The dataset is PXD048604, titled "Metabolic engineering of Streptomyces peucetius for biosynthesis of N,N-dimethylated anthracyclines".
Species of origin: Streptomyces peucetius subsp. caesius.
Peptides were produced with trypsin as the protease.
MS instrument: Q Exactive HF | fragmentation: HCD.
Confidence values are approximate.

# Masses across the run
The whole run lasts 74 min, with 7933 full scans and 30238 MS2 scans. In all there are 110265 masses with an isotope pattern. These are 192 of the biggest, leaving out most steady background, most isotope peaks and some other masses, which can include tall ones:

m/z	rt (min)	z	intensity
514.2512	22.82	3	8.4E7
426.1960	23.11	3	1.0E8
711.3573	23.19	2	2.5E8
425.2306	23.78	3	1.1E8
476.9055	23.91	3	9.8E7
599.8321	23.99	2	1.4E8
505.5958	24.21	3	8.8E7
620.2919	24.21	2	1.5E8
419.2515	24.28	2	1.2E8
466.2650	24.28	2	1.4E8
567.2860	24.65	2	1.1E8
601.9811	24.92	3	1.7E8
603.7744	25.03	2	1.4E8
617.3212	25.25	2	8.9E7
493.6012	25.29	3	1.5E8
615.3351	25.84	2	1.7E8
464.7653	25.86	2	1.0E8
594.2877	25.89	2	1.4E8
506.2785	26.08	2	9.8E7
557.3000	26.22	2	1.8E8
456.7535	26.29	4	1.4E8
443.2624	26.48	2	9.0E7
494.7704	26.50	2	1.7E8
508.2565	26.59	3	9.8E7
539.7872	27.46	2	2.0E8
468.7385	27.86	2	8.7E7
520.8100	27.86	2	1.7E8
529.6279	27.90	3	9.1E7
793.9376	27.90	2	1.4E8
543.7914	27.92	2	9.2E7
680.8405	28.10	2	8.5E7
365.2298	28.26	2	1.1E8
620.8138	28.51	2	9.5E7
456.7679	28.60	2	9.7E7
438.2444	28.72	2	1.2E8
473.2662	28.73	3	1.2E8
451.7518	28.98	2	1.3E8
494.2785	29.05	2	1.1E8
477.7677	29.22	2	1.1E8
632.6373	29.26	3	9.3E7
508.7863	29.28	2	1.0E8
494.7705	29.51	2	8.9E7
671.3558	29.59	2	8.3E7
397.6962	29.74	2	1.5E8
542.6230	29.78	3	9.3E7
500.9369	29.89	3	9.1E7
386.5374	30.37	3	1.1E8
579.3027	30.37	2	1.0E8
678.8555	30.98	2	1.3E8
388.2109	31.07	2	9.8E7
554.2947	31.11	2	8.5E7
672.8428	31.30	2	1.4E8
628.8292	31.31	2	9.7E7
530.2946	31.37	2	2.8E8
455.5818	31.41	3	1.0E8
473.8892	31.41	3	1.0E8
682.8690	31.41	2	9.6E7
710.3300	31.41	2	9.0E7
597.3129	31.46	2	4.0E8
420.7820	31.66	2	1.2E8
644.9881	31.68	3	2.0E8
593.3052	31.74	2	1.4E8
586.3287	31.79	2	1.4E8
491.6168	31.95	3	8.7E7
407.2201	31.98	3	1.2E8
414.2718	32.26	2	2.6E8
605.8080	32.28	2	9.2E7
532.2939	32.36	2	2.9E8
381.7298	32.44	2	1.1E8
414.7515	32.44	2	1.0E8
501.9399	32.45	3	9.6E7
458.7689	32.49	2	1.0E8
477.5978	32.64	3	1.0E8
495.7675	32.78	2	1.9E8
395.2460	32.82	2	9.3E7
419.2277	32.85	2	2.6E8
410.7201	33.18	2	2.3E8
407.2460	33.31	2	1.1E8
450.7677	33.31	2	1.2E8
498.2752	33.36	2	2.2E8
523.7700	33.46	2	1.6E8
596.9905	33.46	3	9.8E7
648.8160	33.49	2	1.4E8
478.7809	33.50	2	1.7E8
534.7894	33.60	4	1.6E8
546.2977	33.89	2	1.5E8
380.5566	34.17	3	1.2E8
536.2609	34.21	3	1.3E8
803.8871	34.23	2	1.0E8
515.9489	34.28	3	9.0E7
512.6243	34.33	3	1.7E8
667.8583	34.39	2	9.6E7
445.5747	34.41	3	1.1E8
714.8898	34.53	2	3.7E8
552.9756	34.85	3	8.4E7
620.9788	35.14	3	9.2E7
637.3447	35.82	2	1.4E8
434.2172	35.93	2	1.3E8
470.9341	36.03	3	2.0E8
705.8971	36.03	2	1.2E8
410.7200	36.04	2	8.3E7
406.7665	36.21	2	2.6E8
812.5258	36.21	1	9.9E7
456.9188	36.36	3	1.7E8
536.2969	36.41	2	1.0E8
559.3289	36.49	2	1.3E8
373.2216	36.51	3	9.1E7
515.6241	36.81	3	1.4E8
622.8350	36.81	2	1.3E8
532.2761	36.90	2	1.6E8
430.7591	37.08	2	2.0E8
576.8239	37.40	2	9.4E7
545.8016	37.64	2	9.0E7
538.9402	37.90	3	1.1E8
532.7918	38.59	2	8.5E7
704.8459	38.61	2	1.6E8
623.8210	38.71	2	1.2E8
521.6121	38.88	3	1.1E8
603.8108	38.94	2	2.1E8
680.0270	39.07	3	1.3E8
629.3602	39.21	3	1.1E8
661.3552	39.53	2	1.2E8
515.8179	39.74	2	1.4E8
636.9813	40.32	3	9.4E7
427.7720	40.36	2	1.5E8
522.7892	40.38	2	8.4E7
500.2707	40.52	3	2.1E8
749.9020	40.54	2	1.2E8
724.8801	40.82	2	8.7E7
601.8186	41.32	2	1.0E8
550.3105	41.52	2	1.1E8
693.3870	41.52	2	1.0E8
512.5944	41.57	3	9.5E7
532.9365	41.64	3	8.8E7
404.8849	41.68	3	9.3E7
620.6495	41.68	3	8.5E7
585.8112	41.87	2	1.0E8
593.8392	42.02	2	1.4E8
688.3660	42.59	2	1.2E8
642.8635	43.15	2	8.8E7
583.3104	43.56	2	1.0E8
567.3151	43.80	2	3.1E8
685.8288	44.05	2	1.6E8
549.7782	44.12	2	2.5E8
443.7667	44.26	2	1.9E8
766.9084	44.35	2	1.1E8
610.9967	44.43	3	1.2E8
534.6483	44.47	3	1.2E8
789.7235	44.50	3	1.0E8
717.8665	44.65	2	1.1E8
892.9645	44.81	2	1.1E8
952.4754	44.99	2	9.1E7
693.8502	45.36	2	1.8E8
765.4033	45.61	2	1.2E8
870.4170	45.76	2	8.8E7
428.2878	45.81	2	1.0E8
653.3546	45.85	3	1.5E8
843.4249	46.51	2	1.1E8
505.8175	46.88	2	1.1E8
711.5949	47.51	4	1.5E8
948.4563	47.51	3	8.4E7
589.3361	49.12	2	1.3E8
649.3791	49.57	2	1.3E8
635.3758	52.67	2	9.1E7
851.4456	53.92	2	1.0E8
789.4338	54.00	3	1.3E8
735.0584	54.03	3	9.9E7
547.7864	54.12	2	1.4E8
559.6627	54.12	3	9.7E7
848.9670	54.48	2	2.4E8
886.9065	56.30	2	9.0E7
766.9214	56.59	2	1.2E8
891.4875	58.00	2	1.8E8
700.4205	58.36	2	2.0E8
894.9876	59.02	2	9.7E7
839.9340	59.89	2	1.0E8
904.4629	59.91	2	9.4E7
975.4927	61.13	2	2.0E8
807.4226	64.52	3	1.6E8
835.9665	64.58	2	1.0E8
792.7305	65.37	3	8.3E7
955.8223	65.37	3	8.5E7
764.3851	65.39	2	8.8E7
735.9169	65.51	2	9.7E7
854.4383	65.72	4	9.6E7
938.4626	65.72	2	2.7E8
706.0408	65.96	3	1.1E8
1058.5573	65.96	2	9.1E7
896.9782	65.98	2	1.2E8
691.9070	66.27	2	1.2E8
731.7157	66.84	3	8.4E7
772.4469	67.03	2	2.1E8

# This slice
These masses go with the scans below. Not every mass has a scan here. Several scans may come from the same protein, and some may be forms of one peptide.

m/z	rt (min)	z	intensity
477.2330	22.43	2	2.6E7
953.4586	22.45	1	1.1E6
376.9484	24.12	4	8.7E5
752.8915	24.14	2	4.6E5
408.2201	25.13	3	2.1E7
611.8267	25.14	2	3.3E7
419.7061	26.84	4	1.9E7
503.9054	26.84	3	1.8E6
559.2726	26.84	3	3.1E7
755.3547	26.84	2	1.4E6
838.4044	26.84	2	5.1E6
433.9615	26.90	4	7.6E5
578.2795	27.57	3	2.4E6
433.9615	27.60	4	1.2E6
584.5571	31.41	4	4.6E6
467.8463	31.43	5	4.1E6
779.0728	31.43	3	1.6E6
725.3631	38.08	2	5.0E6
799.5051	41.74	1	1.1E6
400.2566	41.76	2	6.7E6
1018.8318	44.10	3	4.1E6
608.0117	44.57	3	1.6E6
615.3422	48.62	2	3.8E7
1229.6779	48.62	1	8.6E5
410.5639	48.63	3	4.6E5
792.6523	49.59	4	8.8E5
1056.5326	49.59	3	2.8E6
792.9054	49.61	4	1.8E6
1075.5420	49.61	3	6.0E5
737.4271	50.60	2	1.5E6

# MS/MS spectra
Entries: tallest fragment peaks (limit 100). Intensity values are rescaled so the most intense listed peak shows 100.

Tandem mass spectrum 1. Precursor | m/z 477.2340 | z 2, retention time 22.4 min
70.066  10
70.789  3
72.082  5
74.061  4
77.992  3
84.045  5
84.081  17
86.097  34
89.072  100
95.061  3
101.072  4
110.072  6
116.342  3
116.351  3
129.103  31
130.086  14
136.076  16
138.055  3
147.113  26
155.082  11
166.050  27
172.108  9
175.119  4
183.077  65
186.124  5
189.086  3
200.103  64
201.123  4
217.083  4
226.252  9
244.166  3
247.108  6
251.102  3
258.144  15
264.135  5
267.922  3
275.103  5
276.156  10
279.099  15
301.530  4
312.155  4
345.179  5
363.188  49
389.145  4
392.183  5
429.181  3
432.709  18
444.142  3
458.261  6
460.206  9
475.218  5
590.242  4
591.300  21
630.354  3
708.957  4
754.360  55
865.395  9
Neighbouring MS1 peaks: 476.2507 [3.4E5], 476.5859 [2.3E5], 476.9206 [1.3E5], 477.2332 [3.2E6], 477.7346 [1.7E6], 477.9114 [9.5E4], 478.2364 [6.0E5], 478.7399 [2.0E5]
Candidates, best first:
#1 AQYDISEK - almost certain
From: Small ribosomal subunit protein uS4 (rpsD, A0ABY6I291)
Fragment annotation: {"imm E-H2O": 84.05, "imm K-NH3": 84.08, "imm L/I": 86.10, "imm Q": 101.07, "y1-H2O": 129.10, "y1-NH3": 130.09, "imm Y": 136.08, "y1": 147.11, "a2": 172.11, "b2-NH3": 183.08, "int(SE-CO)": 189.09, "b2": 200.10, "int(IS)": 201.12, "int(SE)": 217.08, "int(YD-CO)": 251.10, "y2-H2O": 258.14, "y2": 276.16, "int(YD)": 279.10, "y3-H2O": 345.18, "y3": 363.19, "int(YDI)": 392.18, "y7-H2O^2+": 432.71, "y4-H2O": 458.26, "y5": 591.30, "y6": 754.36, "y7-NH3": 865.40}

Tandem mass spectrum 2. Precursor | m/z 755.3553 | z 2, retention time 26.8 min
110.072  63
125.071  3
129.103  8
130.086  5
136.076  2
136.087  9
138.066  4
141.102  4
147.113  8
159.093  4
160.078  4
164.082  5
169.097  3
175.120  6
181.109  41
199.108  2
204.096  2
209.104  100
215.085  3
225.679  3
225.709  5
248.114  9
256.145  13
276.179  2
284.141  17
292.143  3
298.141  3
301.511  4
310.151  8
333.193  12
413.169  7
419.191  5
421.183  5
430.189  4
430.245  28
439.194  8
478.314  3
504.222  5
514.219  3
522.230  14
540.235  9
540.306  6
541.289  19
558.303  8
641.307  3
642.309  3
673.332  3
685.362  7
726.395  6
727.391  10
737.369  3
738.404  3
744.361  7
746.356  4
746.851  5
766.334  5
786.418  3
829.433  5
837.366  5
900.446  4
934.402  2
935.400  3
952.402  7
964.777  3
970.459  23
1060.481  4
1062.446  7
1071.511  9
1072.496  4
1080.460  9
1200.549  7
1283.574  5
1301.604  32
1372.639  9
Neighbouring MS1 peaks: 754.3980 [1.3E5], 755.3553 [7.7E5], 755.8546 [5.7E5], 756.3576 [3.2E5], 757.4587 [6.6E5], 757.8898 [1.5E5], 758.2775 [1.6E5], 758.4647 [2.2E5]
Candidates, best first:
#1 HATETPEADQPWK - almost certain
Fragment annotation: {"imm H": 110.07, "y1-H2O": 129.10, "y1-NH3": 130.09, "y1": 147.11, "imm W": 159.09, "a2": 181.11, "int(TP)": 199.11, "b2": 209.10, "int(PW-CO)": 256.15, "int(PW)": 284.14, "b3-H2O": 292.14, "int(PEA)": 298.14, "b3": 310.15, "y2": 333.19, "int(PEAD)": 413.17, "b8^2+": 419.19, "b4-H2O": 421.18, "y3": 430.25, "b4": 439.19, "b5-H2O": 522.23, "y4": 558.30, "y5": 673.33, "y6": 744.36, "b7": 766.33, "b9": 952.40, "y8": 970.46, "b10-H2O": 1062.45, "y9": 1071.51, "b10": 1080.46, "y10": 1200.55, "y11": 1301.60, "y12": 1372.64}

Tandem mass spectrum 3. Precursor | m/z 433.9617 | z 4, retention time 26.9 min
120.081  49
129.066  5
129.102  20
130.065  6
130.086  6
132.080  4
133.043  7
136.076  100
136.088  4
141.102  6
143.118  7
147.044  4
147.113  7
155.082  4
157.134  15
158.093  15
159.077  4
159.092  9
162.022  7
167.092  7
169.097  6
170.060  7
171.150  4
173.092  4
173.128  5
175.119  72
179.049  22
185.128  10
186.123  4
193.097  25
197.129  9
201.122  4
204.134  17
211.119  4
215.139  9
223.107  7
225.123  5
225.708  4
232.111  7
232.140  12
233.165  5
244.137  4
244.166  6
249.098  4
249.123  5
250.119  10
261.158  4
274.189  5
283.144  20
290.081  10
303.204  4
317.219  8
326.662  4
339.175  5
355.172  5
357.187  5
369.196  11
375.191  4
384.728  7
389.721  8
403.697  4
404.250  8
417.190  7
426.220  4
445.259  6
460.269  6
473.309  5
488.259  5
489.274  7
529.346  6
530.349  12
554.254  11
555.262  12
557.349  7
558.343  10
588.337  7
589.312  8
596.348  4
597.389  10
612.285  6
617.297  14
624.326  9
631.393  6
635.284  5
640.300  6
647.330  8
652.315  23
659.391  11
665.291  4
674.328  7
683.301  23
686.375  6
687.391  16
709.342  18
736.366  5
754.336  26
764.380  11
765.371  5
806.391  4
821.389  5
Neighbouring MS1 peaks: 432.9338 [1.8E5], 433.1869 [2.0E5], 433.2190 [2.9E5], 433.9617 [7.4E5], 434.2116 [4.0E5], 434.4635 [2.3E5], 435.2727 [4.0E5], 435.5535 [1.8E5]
Candidates, best first:
#1 YFEARPYPPGEH(cam)GR - more likely than not
#2 YFEARPYPPGE(cam)HGR - less likely
From: Small ribosomal subunit protein uS4 (rpsD, A0ABY6I291), if the peptide is right
Fragment annotation, taking the likeliest candidate: {"imm F": 120.08, "imm Y": 136.08, "y1-NH3": 158.09, "y1": 175.12, "y2": 232.14, "a2": 283.14, "int(EAR-H2O)": 339.18, "y6^2+": 355.17, "int(EAR)": 357.19, "y7^2+": 403.70, "y3": 426.22, "int(ARPY)": 488.26, "y4": 555.26, "y5": 612.29, "y11^2+": 647.33, "y6": 709.34, "b6": 764.38, "y7": 806.39}

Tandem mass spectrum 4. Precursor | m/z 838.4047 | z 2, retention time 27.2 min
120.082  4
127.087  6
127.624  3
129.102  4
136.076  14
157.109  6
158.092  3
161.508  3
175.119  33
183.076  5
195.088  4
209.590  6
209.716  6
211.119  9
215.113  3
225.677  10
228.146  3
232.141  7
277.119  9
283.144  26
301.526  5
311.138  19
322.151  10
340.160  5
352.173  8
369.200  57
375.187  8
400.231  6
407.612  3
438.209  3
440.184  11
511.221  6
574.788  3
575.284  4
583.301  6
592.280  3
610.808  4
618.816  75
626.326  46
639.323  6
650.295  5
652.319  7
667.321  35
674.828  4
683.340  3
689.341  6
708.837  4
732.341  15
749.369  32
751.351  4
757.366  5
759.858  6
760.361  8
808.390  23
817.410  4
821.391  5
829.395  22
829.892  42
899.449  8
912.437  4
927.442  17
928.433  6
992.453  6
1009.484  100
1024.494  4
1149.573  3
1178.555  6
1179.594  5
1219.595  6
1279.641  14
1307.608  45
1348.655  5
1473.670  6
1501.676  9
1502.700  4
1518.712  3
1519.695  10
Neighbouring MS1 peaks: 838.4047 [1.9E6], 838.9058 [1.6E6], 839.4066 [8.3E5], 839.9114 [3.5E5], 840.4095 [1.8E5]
Candidates, best first:
#1 YFEARPYPPGEHGR - almost certain
From: Small ribosomal subunit protein uS4 (rpsD, A0ABY6I291)
Fragment annotation: {"imm F": 120.08, "imm Y": 136.08, "y1-H2O": 157.11, "y1-NH3": 158.09, "y1": 175.12, "int(HG)": 195.09, "y2-NH3": 215.11, "int(AR)": 228.15, "y2": 232.14, "int(FE)": 277.12, "a2": 283.14, "b2": 311.14, "y3-NH3": 352.17, "y3": 369.20, "y7^2+": 375.19, "b3": 440.18, "b4": 511.22, "y10-NH3^2+": 574.79, "y10-NH3^2+ 13C": 575.28, "y10^2+": 583.30, "y11^2+": 618.82, "a5": 639.32, "b5-NH3": 650.30, "y6": 652.32, "b5": 667.32, "y12-NH3^2+": 674.83, "y12^2+": 683.34, "y7-NH3": 732.34, "y7": 749.37, "b13^2+": 751.35, "precursor-H2O^2+": 829.40, "precursor-NH3^2+": 829.89, "a7": 899.45, "y8": 912.44, "b7": 927.44, "y9-NH3": 992.45, "y9": 1009.48, "b8": 1024.49, "b10": 1178.56, "y11-NH3": 1219.60, "b11": 1307.61, "y12-NH3": 1348.66, "b13": 1501.68}

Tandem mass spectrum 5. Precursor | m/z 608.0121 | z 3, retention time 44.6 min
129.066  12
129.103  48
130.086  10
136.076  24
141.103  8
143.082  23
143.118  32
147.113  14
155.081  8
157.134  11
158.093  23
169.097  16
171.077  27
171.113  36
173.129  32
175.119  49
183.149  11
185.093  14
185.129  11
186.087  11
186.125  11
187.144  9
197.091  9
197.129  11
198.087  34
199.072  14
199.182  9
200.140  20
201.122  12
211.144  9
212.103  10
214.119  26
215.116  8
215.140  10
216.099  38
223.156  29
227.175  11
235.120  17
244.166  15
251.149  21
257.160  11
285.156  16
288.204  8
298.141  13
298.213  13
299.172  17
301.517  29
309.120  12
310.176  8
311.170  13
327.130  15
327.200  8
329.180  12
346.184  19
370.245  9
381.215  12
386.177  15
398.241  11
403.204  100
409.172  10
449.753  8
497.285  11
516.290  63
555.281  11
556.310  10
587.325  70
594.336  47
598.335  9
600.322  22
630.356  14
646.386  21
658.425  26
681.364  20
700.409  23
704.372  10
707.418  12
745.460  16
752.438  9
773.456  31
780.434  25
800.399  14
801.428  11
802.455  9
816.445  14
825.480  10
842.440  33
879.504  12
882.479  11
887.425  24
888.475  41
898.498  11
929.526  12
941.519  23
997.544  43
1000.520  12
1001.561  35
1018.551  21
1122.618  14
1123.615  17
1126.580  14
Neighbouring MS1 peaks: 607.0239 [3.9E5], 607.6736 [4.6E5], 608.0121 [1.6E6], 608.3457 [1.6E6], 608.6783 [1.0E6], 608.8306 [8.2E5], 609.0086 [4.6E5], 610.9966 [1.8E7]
Candidates, best first:
#1 VAVNLAKEPAEIALGGGGR - almost certain
Fragment annotation: {"a2": 143.12, "y1-NH3": 158.09, "b2": 171.11, "y1": 175.12, "y2-NH3": 215.12, "int(AVN)": 285.16, "int(EPA)": 298.14, "int(IAL)": 298.21, "int(NLA)": 299.17, "int(AKE-H2O)": 311.17, "int(VNL)": 327.20, "int(AKE)": 329.18, "y4": 346.18, "y5-NH3": 386.18, "int(AVNL)": 398.24, "y5": 403.20, "b10^2+": 497.29, "y6": 516.29, "y12-NH3^2+": 555.28, "y7": 587.33, "y8": 700.41, "b8": 825.48, "y10-H2O": 882.48, "y11": 997.54, "b11": 1122.62, "b11 13C": 1123.62, "y12": 1126.58}

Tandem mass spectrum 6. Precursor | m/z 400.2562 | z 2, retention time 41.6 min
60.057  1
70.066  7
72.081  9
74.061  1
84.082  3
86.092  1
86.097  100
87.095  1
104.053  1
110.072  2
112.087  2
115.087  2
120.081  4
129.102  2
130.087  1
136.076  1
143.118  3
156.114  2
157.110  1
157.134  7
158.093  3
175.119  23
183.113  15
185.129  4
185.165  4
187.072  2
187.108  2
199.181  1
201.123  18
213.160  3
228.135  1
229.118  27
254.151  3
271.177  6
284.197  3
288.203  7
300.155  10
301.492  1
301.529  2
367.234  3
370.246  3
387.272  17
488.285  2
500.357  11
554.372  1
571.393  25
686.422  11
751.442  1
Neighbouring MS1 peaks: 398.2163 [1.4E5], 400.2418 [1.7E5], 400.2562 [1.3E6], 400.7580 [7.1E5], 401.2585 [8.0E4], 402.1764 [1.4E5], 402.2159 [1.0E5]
Candidates, best first:
#1 LDALVLR - almost certain
From: Small ribosomal subunit protein uS4 (rpsD, A0ABY6I291)
Fragment annotation: {"imm V": 72.08, "imm L/I": 86.10, "imm R-NH3": 112.09, "y1-H2O": 157.11, "int(AL-CO)": 157.13, "y1-NH3": 158.09, "y1": 175.12, "int(AL)": 185.13, "int(LV-CO)": 185.17, "int(DA)": 187.07, "a2": 201.12, "int(LV)": 213.16, "b2": 229.12, "y2-NH3": 271.18, "int(ALV)": 284.20, "y2": 288.20, "b3": 300.16, "y3-NH3": 370.25, "y3": 387.27, "y4": 500.36, "y5-NH3": 554.37, "y5": 571.39, "y6": 686.42}

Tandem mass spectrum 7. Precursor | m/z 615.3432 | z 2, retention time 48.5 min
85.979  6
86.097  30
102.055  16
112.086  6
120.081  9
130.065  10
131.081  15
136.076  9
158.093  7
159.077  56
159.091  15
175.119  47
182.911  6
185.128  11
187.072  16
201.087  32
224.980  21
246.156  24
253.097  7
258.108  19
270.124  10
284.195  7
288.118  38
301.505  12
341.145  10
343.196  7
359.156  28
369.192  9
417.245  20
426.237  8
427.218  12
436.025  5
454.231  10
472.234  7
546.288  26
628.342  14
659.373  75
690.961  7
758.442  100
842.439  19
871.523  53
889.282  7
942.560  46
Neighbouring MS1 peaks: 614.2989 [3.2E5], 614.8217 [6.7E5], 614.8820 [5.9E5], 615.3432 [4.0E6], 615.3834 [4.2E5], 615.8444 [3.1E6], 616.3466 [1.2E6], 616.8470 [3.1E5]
Candidates, best first:
#1 TGEALVIELER - almost certain
From: Small ribosomal subunit protein uS4 (rpsD, A0ABY6I291)
Fragment annotation: {"imm L/I": 86.10, "imm E": 102.06, "imm R-NH3": 112.09, "a2": 131.08, "y1-NH3": 158.09, "b2": 159.08, "y1": 175.12, "int(AL)": 185.13, "int(GE)": 187.07, "int(EA)": 201.09, "int(GEA)": 258.11, "int(ALV)": 284.20, "b3": 288.12, "b4-H2O": 341.15, "b4": 359.16, "y3": 417.25, "b5-H2O": 454.23, "y4": 546.29, "y5": 659.37, "y6": 758.44, "y7": 871.52, "y8": 942.56}

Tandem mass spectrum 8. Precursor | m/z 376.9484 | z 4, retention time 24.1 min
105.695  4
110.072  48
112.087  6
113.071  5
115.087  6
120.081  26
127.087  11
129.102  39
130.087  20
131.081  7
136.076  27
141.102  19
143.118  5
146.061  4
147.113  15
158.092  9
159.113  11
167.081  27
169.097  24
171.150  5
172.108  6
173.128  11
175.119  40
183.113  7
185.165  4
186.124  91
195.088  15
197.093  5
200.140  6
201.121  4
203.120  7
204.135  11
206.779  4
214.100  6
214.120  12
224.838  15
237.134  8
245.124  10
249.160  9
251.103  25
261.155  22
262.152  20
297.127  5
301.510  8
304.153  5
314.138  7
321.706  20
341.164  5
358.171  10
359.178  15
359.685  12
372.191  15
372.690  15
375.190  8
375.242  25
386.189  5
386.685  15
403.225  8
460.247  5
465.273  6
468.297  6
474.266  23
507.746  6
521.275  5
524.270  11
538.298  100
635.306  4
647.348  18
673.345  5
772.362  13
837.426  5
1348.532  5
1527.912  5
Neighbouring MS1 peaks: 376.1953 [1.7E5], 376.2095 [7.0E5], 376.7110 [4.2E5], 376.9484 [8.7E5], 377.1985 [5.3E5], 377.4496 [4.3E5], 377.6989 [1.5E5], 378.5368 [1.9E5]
Candidates, best first:
#1 QMVVHGHIEVNGGK - highly likely
From: Small ribosomal subunit protein uS4 (rpsD, A0ABY6I291)
Fragment annotation: {"imm H": 110.07, "y1-H2O": 129.10, "y1-NH3": 130.09, "y3^2+": 131.08, "y1": 147.11, "y2-H2O": 186.12, "y2": 204.14, "y3": 261.16, "b3-H2O": 341.16, "y4-NH3": 358.17, "b3": 359.18, "precursor-NH3^4+": 372.69, "b7-H2O^2+": 386.19, "b7-NH3^2+": 386.69, "y5": 474.27, "b9-NH3^2+": 507.75, "y10^2+": 524.27, "b7-NH3": 772.36}

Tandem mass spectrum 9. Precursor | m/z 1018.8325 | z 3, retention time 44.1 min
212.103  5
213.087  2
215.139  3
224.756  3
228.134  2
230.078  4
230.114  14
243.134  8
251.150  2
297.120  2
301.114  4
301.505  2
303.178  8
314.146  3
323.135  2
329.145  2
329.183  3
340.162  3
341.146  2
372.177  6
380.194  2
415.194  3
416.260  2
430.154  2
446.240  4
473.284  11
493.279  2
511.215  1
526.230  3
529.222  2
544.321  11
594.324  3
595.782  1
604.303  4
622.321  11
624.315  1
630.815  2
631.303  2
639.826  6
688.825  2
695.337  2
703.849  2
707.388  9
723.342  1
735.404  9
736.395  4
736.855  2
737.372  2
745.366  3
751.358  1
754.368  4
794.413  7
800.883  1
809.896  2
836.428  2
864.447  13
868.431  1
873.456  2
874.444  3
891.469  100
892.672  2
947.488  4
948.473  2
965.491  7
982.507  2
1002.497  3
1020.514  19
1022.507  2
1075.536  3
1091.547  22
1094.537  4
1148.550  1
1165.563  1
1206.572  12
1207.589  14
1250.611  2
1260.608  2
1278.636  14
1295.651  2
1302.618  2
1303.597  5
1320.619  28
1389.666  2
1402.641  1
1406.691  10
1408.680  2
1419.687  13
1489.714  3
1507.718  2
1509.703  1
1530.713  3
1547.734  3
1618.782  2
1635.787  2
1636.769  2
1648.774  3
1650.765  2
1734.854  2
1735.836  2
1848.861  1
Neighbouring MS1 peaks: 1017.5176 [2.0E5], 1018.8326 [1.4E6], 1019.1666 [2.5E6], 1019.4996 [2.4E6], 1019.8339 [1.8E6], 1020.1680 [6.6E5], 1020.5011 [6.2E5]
Candidates, best first:
#1 IEELHLETQNAQTQVNDAEPSYAGLGAR - almost certain
Fragment annotation: {"int(TQ-H2O)": 212.10, "a2": 215.14, "int(QV)": 228.13, "int(ND)": 230.08, "int(TQ)": 230.11, "b2": 243.13, "int(LH)": 251.15, "int(NDA)": 301.11, "y3": 303.18, "int(QNA)": 314.15, "int(VND)": 329.15, "int(TQV)": 329.18, "b3": 372.18, "int(ELH)": 380.19, "int(TQNA)": 415.19, "y4": 416.26, "int(NDAE)": 430.15, "y9^2+": 446.24, "y5": 473.28, "int(ELHL)": 493.28, "y6": 544.32, "a5": 594.32, "b10-NH3^2+": 595.78, "b10^2+": 604.30, "b5": 622.32, "b11-H2O^2+": 630.82, "b11-NH3^2+": 631.30, "b11^2+": 639.83, "b12-NH3^2+": 695.34, "b12^2+": 703.85, "y7": 707.39, "b6": 735.40, "b13-H2O^2+": 745.37, "b13^2+": 754.37, "y8": 794.41, "b14-NH3^2+": 809.90, "b7": 864.45, "y9-H2O": 873.46, "y9-NH3": 874.44, "y9": 891.47, "b8-H2O": 947.49, "b8": 965.49, "y10-H2O": 1002.50, "y10": 1020.51, "b9-H2O": 1075.54, "y11": 1091.55, "b21-H2O^2+": 1165.56, "y12": 1206.57, "b10": 1207.59, "b11-H2O": 1260.61, "b11": 1278.64, "y13-H2O": 1302.62, "y13-NH3": 1303.60, "y13": 1320.62, "b12-NH3": 1389.67, "y14-NH3": 1402.64, "b12": 1406.69, "y14": 1419.69, "b13-H2O": 1489.71, "b13": 1507.72, "y15-NH3": 1530.71, "y15": 1547.73, "b14-NH3": 1618.78, "b14": 1635.79, "y16": 1648.77, "b15": 1734.85}

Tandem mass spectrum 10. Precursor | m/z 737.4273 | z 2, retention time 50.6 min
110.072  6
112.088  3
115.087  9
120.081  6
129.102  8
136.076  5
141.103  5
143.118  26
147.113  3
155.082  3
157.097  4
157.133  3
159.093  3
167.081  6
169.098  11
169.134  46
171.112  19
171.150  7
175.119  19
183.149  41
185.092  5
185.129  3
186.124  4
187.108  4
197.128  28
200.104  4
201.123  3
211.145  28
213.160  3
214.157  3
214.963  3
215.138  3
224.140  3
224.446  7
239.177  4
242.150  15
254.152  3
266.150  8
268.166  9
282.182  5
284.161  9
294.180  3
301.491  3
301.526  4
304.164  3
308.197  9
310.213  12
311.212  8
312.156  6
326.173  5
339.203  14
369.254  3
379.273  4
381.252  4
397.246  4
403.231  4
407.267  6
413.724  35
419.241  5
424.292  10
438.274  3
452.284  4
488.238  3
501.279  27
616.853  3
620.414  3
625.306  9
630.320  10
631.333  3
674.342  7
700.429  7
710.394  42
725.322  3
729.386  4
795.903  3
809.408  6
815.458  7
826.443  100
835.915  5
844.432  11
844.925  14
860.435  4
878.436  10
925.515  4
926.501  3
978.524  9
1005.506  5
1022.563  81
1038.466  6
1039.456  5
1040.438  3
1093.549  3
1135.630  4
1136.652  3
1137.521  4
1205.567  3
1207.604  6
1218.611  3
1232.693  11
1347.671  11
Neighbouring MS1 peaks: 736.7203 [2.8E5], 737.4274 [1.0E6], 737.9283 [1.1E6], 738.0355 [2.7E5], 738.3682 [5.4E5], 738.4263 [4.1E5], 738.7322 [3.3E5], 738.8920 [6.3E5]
Candidates, best first:
#1 GLAPLPVPVEPATGR - almost certain
Fragment annotation: {"imm R-NH3": 112.09, "a2": 143.12, "b2": 171.11, "y1": 175.12, "a3": 214.16, "b3-H2O": 224.14, "b3": 242.15, "int(LAP)": 282.18, "int(PVP)": 294.18, "int(PLP)": 308.20, "int(LPV)": 310.21, "int(PVE)": 326.17, "b4": 339.20, "int(PLPV)": 407.27, "y8^2+": 413.72, "a5": 424.29, "b5": 452.28, "y5": 501.28, "y12^2+": 616.85, "y6": 630.32, "y7": 729.39, "y8-NH3": 809.41, "y8": 826.44, "y9": 925.52, "y10": 1022.56, "y12": 1232.69}

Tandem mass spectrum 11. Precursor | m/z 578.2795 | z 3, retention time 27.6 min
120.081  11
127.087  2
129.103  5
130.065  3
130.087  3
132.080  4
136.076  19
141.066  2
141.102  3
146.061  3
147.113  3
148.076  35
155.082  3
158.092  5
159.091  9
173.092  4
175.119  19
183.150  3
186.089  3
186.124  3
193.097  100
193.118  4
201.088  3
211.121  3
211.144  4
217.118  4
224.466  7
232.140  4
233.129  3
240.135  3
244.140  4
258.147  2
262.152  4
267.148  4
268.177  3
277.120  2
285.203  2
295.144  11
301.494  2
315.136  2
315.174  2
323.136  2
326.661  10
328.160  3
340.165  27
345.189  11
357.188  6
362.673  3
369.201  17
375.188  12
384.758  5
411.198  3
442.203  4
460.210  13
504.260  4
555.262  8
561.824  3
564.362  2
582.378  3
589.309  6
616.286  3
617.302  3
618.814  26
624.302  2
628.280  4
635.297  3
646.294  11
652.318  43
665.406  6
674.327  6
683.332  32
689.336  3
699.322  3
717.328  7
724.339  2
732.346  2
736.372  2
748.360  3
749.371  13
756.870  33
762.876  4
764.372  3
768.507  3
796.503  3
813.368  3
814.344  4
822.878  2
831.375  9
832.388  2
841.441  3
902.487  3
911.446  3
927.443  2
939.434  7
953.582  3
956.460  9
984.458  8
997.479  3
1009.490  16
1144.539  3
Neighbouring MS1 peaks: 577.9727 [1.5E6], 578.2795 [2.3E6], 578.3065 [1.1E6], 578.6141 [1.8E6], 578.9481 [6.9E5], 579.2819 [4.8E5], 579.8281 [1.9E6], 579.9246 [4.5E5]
Against scan 4, the neutral mass is about 57.02 Da heavier. The peaks in common include scan 4's y2, y3, y6, y7, y7^2+, y9, y11^2+ and y12^2+. Shifted by that mass: that scan's b5 to 724.34, b7 to 984.46.
Candidates, best first:
#1 (cam)-YFEARPYPPGEHGR - highly likely
From: Small ribosomal subunit protein uS4 (rpsD, A0ABY6I291)
Fragment annotation: {"imm F": 120.08, "int(PG-CO)": 127.09, "imm Y": 136.08, "int(PG)": 155.08, "y1-NH3": 158.09, "int(EA-CO)": 173.09, "y1": 175.12, "a1": 193.10, "int(EA)": 201.09, "y2": 232.14, "int(FE)": 277.12, "y6^2+": 326.66, "a2": 340.17, "int(EAR)": 357.19, "b5^2+": 362.67, "y3": 369.20, "y7^2+": 375.19, "b6^2+": 411.20, "y5": 555.26, "y11^2+": 618.81, "y6-NH3": 635.30, "y6": 652.32, "y12-H2O^2+": 674.33, "y12^2+": 683.33, "b5": 724.34, "y7-NH3": 732.35, "y13-NH3^2+": 748.36, "y7": 749.37, "y13^2+": 756.87, "a7": 956.46, "b7": 984.46, "y9": 1009.49}

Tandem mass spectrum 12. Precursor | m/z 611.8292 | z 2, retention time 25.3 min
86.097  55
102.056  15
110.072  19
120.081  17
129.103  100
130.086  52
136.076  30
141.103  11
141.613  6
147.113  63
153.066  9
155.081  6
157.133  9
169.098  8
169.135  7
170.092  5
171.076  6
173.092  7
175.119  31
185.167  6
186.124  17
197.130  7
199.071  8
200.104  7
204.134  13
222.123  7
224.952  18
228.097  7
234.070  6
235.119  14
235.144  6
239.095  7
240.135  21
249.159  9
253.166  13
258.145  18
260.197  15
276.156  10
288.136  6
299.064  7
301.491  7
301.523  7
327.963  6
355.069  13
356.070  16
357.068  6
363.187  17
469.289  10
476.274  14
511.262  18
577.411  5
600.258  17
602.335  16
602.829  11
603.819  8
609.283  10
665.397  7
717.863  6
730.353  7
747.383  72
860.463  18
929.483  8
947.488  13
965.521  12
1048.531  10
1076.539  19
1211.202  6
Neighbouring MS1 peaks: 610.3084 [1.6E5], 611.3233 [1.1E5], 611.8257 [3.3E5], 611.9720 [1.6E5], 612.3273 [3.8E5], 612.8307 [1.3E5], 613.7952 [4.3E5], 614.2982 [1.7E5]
Relative to scan 1, this peptide measures about 269.19 Da heavier. Shared peaks include scan 1's y1, y2 and y3. Moved by the same mass: that scan's b2 to 469.29 (b4 here).
Candidates, best first:
#1 LRAQYDISEK - almost certain
From: Small ribosomal subunit protein uS4 (rpsD, A0ABY6I291)
Fragment annotation: {"imm L/I": 86.10, "imm E": 102.06, "y1-H2O": 129.10, "y1-NH3": 130.09, "imm Y": 136.08, "y1": 147.11, "int(AQ)": 200.10, "b2-NH3": 253.17, "y2-H2O": 258.15, "y2": 276.16, "y3": 363.19, "b4": 469.29, "y4": 476.27, "b6-NH3": 730.35, "b6": 747.38, "b7": 860.46, "b8-H2O": 929.48, "b8": 947.49, "b9": 1076.54}

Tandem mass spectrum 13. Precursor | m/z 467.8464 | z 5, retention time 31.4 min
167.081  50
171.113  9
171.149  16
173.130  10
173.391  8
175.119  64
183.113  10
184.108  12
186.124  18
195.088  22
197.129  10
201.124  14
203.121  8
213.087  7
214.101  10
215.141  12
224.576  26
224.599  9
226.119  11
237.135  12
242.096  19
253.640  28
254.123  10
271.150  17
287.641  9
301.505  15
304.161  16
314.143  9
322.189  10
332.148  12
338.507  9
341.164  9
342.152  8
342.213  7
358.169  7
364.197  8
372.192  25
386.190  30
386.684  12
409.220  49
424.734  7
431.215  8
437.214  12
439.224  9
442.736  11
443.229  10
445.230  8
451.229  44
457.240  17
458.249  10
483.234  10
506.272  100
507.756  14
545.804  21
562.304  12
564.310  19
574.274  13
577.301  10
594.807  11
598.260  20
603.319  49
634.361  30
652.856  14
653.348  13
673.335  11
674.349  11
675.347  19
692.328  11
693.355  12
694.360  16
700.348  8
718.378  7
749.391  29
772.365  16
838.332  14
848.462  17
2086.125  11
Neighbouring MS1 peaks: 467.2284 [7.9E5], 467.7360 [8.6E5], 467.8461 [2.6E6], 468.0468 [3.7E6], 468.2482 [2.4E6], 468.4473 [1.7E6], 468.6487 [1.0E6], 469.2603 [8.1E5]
Candidates, best first:
#1 QMVVHGHIEVN(deam)GGKVDKPSFR - highly likely
From: Small ribosomal subunit protein uS4 (rpsD, A0ABY6I291)
Fragment annotation: {"y1": 175.12, "int(GK)": 186.12, "int(HG)": 195.09, "int(VH)": 237.14, "b2-H2O": 242.10, "y4^2+": 253.64, "y2": 322.19, "int(HGH)": 332.15, "b3-H2O": 341.16, "b3-NH3": 342.15, "int(GGKV)": 342.21, "int(N(deam)GGK)": 358.17, "b7-H2O^2+": 386.19, "b7-NH3^2+": 386.68, "y3": 409.22, "y7^2+": 424.73, "int(VHGH)": 431.22, "int(GHIE)": 437.21, "b8-H2O^2+": 442.74, "b8-NH3^2+": 443.23, "int(HGHI)": 445.23, "y4": 506.27, "y10^2+": 545.80, "y11-NH3^2+": 594.81, "y11^2+": 603.32, "y5": 634.36, "y12^2+": 652.86, "y6": 749.39, "b7-NH3": 772.37, "y7": 848.46}

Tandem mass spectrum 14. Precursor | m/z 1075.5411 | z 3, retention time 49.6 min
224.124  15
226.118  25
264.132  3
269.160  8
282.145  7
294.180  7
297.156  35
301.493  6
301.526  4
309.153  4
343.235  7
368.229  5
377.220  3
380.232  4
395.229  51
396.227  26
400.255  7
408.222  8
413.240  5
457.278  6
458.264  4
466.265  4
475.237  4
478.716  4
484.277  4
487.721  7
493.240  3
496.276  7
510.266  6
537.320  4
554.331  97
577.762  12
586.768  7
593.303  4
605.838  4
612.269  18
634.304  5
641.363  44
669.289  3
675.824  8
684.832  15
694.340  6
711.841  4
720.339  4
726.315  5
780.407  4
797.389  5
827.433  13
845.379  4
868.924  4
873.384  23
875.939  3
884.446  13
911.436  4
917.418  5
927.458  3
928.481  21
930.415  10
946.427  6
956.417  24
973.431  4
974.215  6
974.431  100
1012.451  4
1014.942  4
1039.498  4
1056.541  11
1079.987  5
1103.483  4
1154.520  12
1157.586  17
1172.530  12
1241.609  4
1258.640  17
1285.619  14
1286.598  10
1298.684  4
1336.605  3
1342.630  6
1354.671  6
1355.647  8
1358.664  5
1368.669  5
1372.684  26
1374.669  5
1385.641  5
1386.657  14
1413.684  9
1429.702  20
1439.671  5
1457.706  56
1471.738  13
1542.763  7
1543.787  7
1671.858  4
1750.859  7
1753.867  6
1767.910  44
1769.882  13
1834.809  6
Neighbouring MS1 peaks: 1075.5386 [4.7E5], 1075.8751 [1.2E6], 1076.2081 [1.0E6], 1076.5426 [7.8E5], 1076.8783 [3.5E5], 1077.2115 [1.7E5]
Candidates, best first:
#1 (cam)-GPREDGGFTPTLTAPGAAVNTTQTWSPGGPVK - about even
#2 GPRE(cam)DGGFTPTLTAPGAAVNTTQTWSPGGPVK - less likely
#3 GPRED(cam)GGFTPTLTAPGAAVNTTQTWSPGGPVK - less likely
Fragment annotation, taking the likeliest candidate: {"int(APG)": 226.12, "y6-NH3^2+": 269.16, "int(APGA)": 297.16, "int(PGGP)": 309.15, "y3": 343.24, "y4": 400.26, "int(PGGPV)": 408.22, "int(TPTL)": 413.24, "y5": 457.28, "b9-H2O^2+": 478.72, "int(PTLTA)": 484.28, "b9^2+": 487.72, "int(PGAAVN)": 510.27, "y6": 554.33, "b11-H2O^2+": 577.76, "b11^2+": 586.77, "b5": 612.27, "b12-H2O^2+": 634.30, "y7": 641.36, "b6": 669.29, "b13-H2O^2+": 684.83, "b14-H2O^2+": 720.34, "b7": 726.32, "b16-H2O^2+": 797.39, "y8": 827.43, "b18-NH3^2+": 868.92, "b8": 873.38, "y18-NH3^2+": 875.94, "y18^2+": 884.45, "y9": 928.48, "b9-H2O": 956.42, "b9": 974.43, "y10": 1056.54, "b11-H2O": 1154.52, "y11": 1157.59, "b11": 1172.53, "y12-NH3": 1241.61, "y12": 1258.64, "b12": 1285.62, "y13-H2O": 1354.67, "y13-NH3": 1355.65, "a13": 1358.66, "b13-H2O": 1368.67, "y13": 1372.68, "b13": 1386.66, "a14": 1429.70, "b14-H2O": 1439.67, "b14": 1457.71, "y14": 1471.74, "y15": 1542.76, "y18-NH3": 1750.86, "b18": 1753.87, "y18": 1767.91}

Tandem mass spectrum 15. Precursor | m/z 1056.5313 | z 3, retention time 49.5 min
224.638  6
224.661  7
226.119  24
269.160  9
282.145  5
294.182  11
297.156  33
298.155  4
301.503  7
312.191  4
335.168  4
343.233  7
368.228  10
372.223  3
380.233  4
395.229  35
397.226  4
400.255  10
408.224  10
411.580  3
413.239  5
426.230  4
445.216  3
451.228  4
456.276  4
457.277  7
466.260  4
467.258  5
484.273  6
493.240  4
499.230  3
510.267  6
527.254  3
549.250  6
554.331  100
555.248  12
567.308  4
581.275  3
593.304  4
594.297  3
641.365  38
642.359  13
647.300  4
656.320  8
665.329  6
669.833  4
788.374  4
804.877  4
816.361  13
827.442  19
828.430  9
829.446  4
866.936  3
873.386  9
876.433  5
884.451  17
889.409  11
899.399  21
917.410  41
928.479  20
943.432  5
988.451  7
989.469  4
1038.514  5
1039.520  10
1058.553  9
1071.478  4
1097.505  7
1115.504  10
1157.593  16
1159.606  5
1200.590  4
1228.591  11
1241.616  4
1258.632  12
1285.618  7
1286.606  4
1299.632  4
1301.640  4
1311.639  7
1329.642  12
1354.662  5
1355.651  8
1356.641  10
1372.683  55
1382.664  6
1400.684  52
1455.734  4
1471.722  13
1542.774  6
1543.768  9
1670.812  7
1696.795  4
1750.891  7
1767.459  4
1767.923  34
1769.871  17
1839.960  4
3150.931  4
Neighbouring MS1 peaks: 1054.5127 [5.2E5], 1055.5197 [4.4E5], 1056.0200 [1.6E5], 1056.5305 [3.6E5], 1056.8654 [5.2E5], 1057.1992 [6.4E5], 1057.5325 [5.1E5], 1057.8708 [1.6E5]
Candidates, best first:
#1 GPREDGGFTPTLTAPGAAVNTTQTWSPGGPVK - almost certain
Fragment annotation: {"int(APG)": 226.12, "y6-NH3^2+": 269.16, "int(PTL-H2O)": 294.18, "int(APGA)": 297.16, "int(PTL)": 312.19, "y3": 343.23, "y4": 400.26, "int(PGGPV)": 408.22, "int(TPTL)": 413.24, "y5": 457.28, "int(PTLTA)": 484.27, "b10-NH3^2+": 499.23, "int(PGAAVN)": 510.27, "a5": 527.25, "b11-H2O^2+": 549.25, "y6": 554.33, "b5": 555.25, "y7": 641.37, "b13-H2O^2+": 656.32, "b13^2+": 665.33, "b17-NH3^2+": 804.88, "b8": 816.36, "y8": 827.44, "y18^2+": 884.45, "a9": 889.41, "b9-H2O": 899.40, "b9": 917.41, "y9": 928.48, "y10-NH3": 1039.52, "b11-H2O": 1097.51, "b11": 1115.50, "y11": 1157.59, "a12": 1200.59, "b12": 1228.59, "y12-NH3": 1241.62, "y12": 1258.63, "a13": 1301.64, "b13-H2O": 1311.64, "b13": 1329.64, "y13-H2O": 1354.66, "y13-NH3": 1355.65, "y13": 1372.68, "b14-H2O": 1382.66, "b14": 1400.68, "y15": 1542.77, "y15 13C": 1543.77, "b18": 1696.80, "y18-NH3": 1750.89, "y18": 1767.92}

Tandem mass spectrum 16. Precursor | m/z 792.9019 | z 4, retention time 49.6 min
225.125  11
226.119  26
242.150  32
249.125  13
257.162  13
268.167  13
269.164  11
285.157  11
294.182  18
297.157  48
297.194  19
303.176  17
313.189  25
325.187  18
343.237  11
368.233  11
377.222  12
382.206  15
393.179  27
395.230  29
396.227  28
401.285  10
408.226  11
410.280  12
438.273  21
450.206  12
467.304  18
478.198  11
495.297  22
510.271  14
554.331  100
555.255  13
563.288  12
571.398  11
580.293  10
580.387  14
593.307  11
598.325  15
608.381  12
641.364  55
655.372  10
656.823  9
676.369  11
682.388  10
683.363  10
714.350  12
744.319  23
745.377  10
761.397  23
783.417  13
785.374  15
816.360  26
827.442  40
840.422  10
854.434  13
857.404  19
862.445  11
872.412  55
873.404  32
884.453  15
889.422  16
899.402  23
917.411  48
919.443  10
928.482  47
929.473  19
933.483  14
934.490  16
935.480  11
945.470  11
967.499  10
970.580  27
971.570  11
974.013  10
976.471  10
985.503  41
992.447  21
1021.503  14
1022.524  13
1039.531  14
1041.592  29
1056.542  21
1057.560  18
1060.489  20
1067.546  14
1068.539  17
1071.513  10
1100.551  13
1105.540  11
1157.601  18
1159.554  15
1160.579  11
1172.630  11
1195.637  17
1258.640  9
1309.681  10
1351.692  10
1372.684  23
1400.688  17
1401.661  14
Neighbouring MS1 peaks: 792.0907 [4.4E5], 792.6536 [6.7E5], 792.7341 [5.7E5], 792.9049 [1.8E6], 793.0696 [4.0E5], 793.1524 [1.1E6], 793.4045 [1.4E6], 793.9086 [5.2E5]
Candidates, best first:
#1 GPREDGGFTPTLTAPGAAVNTTQTWSPGGPVK at M+1 - highly likely
Fragment annotation: {"int(APG)": 226.12, "int(AAV)": 242.15, "int(AVN)": 285.16, "int(APGA)": 297.16, "y3": 343.24, "int(PGAAV)": 396.23, "int(PGGPV)": 408.23, "b9-H2O^2+": 450.21, "int(PGAAVN)": 510.27, "y6": 554.33, "b5": 555.26, "y7": 641.36, "b13-NH3^2+": 656.82, "b8": 816.36, "y8": 827.44, "y18^2+": 884.45, "a9": 889.42, "b9-H2O": 899.40, "b9": 917.41, "y9": 928.48, "y10-NH3": 1039.53, "y10": 1056.54, "y22-H2O^2+": 1068.54, "y11": 1157.60, "y12": 1258.64, "y13": 1372.68, "b14": 1400.69}

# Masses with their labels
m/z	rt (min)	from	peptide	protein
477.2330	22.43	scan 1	AQYDISEK	rpsD
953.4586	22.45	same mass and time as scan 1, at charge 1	AQYDISEK	rpsD
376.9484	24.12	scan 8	QMVVHGHIEVNGGK	rpsD
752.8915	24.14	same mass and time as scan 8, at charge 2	QMVVHGHIEVNGGK	rpsD
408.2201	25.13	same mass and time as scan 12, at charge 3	LRAQYDISEK	rpsD
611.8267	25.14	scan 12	LRAQYDISEK	rpsD
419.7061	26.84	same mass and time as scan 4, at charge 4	YFEARPYPPGEHGR	rpsD
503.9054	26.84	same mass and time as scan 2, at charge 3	HATETPEADQPWK	-
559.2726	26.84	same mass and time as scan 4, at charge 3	YFEARPYPPGEHGR	rpsD
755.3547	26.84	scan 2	HATETPEADQPWK	-
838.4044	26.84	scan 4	YFEARPYPPGEHGR	rpsD
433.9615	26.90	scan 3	YFEARPYPPGEH(cam)GR (uncertain)	rpsD, if the peptide is right
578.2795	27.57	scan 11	(cam)-YFEARPYPPGEHGR	rpsD
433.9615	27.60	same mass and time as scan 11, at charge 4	(cam)-YFEARPYPPGEHGR	rpsD
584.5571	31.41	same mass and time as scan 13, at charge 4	QMVVHGHIEVN(deam)GGKVDKPSFR	rpsD
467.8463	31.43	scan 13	QMVVHGHIEVN(deam)GGKVDKPSFR	rpsD
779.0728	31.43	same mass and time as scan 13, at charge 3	QMVVHGHIEVN(deam)GGKVDKPSFR	rpsD
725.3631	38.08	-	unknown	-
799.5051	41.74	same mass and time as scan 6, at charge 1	LDALVLR	rpsD
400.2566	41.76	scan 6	LDALVLR	rpsD
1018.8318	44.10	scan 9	IEELHLETQNAQTQVNDAEPSYAGLGAR	-
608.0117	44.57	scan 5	VAVNLAKEPAEIALGGGGR	-
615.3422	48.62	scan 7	TGEALVIELER	rpsD
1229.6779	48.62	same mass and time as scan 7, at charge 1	TGEALVIELER	rpsD
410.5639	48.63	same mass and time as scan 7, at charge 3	TGEALVIELER	rpsD
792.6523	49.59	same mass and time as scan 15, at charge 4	GPREDGGFTPTLTAPGAAVNTTQTWSPGGPVK	-
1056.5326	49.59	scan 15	GPREDGGFTPTLTAPGAAVNTTQTWSPGGPVK	-
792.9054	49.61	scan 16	GPREDGGFTPTLTAPGAAVNTTQTWSPGGPVK at M+1	-
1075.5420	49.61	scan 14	(cam)-GPREDGGFTPTLTAPGAAVNTTQTWSPGGPVK (uncertain)	-
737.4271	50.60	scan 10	GLAPLPVPVEPATGR	-

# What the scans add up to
- Scans 1, 4, 6, 7, 8, 11, 12 and 13: 7 peptides of Small ribosomal subunit protein uS4 (rpsD, A0ABY6I291). These scans cover residues 26-39, 57-66, 82-92, 94-100 and 112-132 of its 204 residues. Scan 3 may belong here too.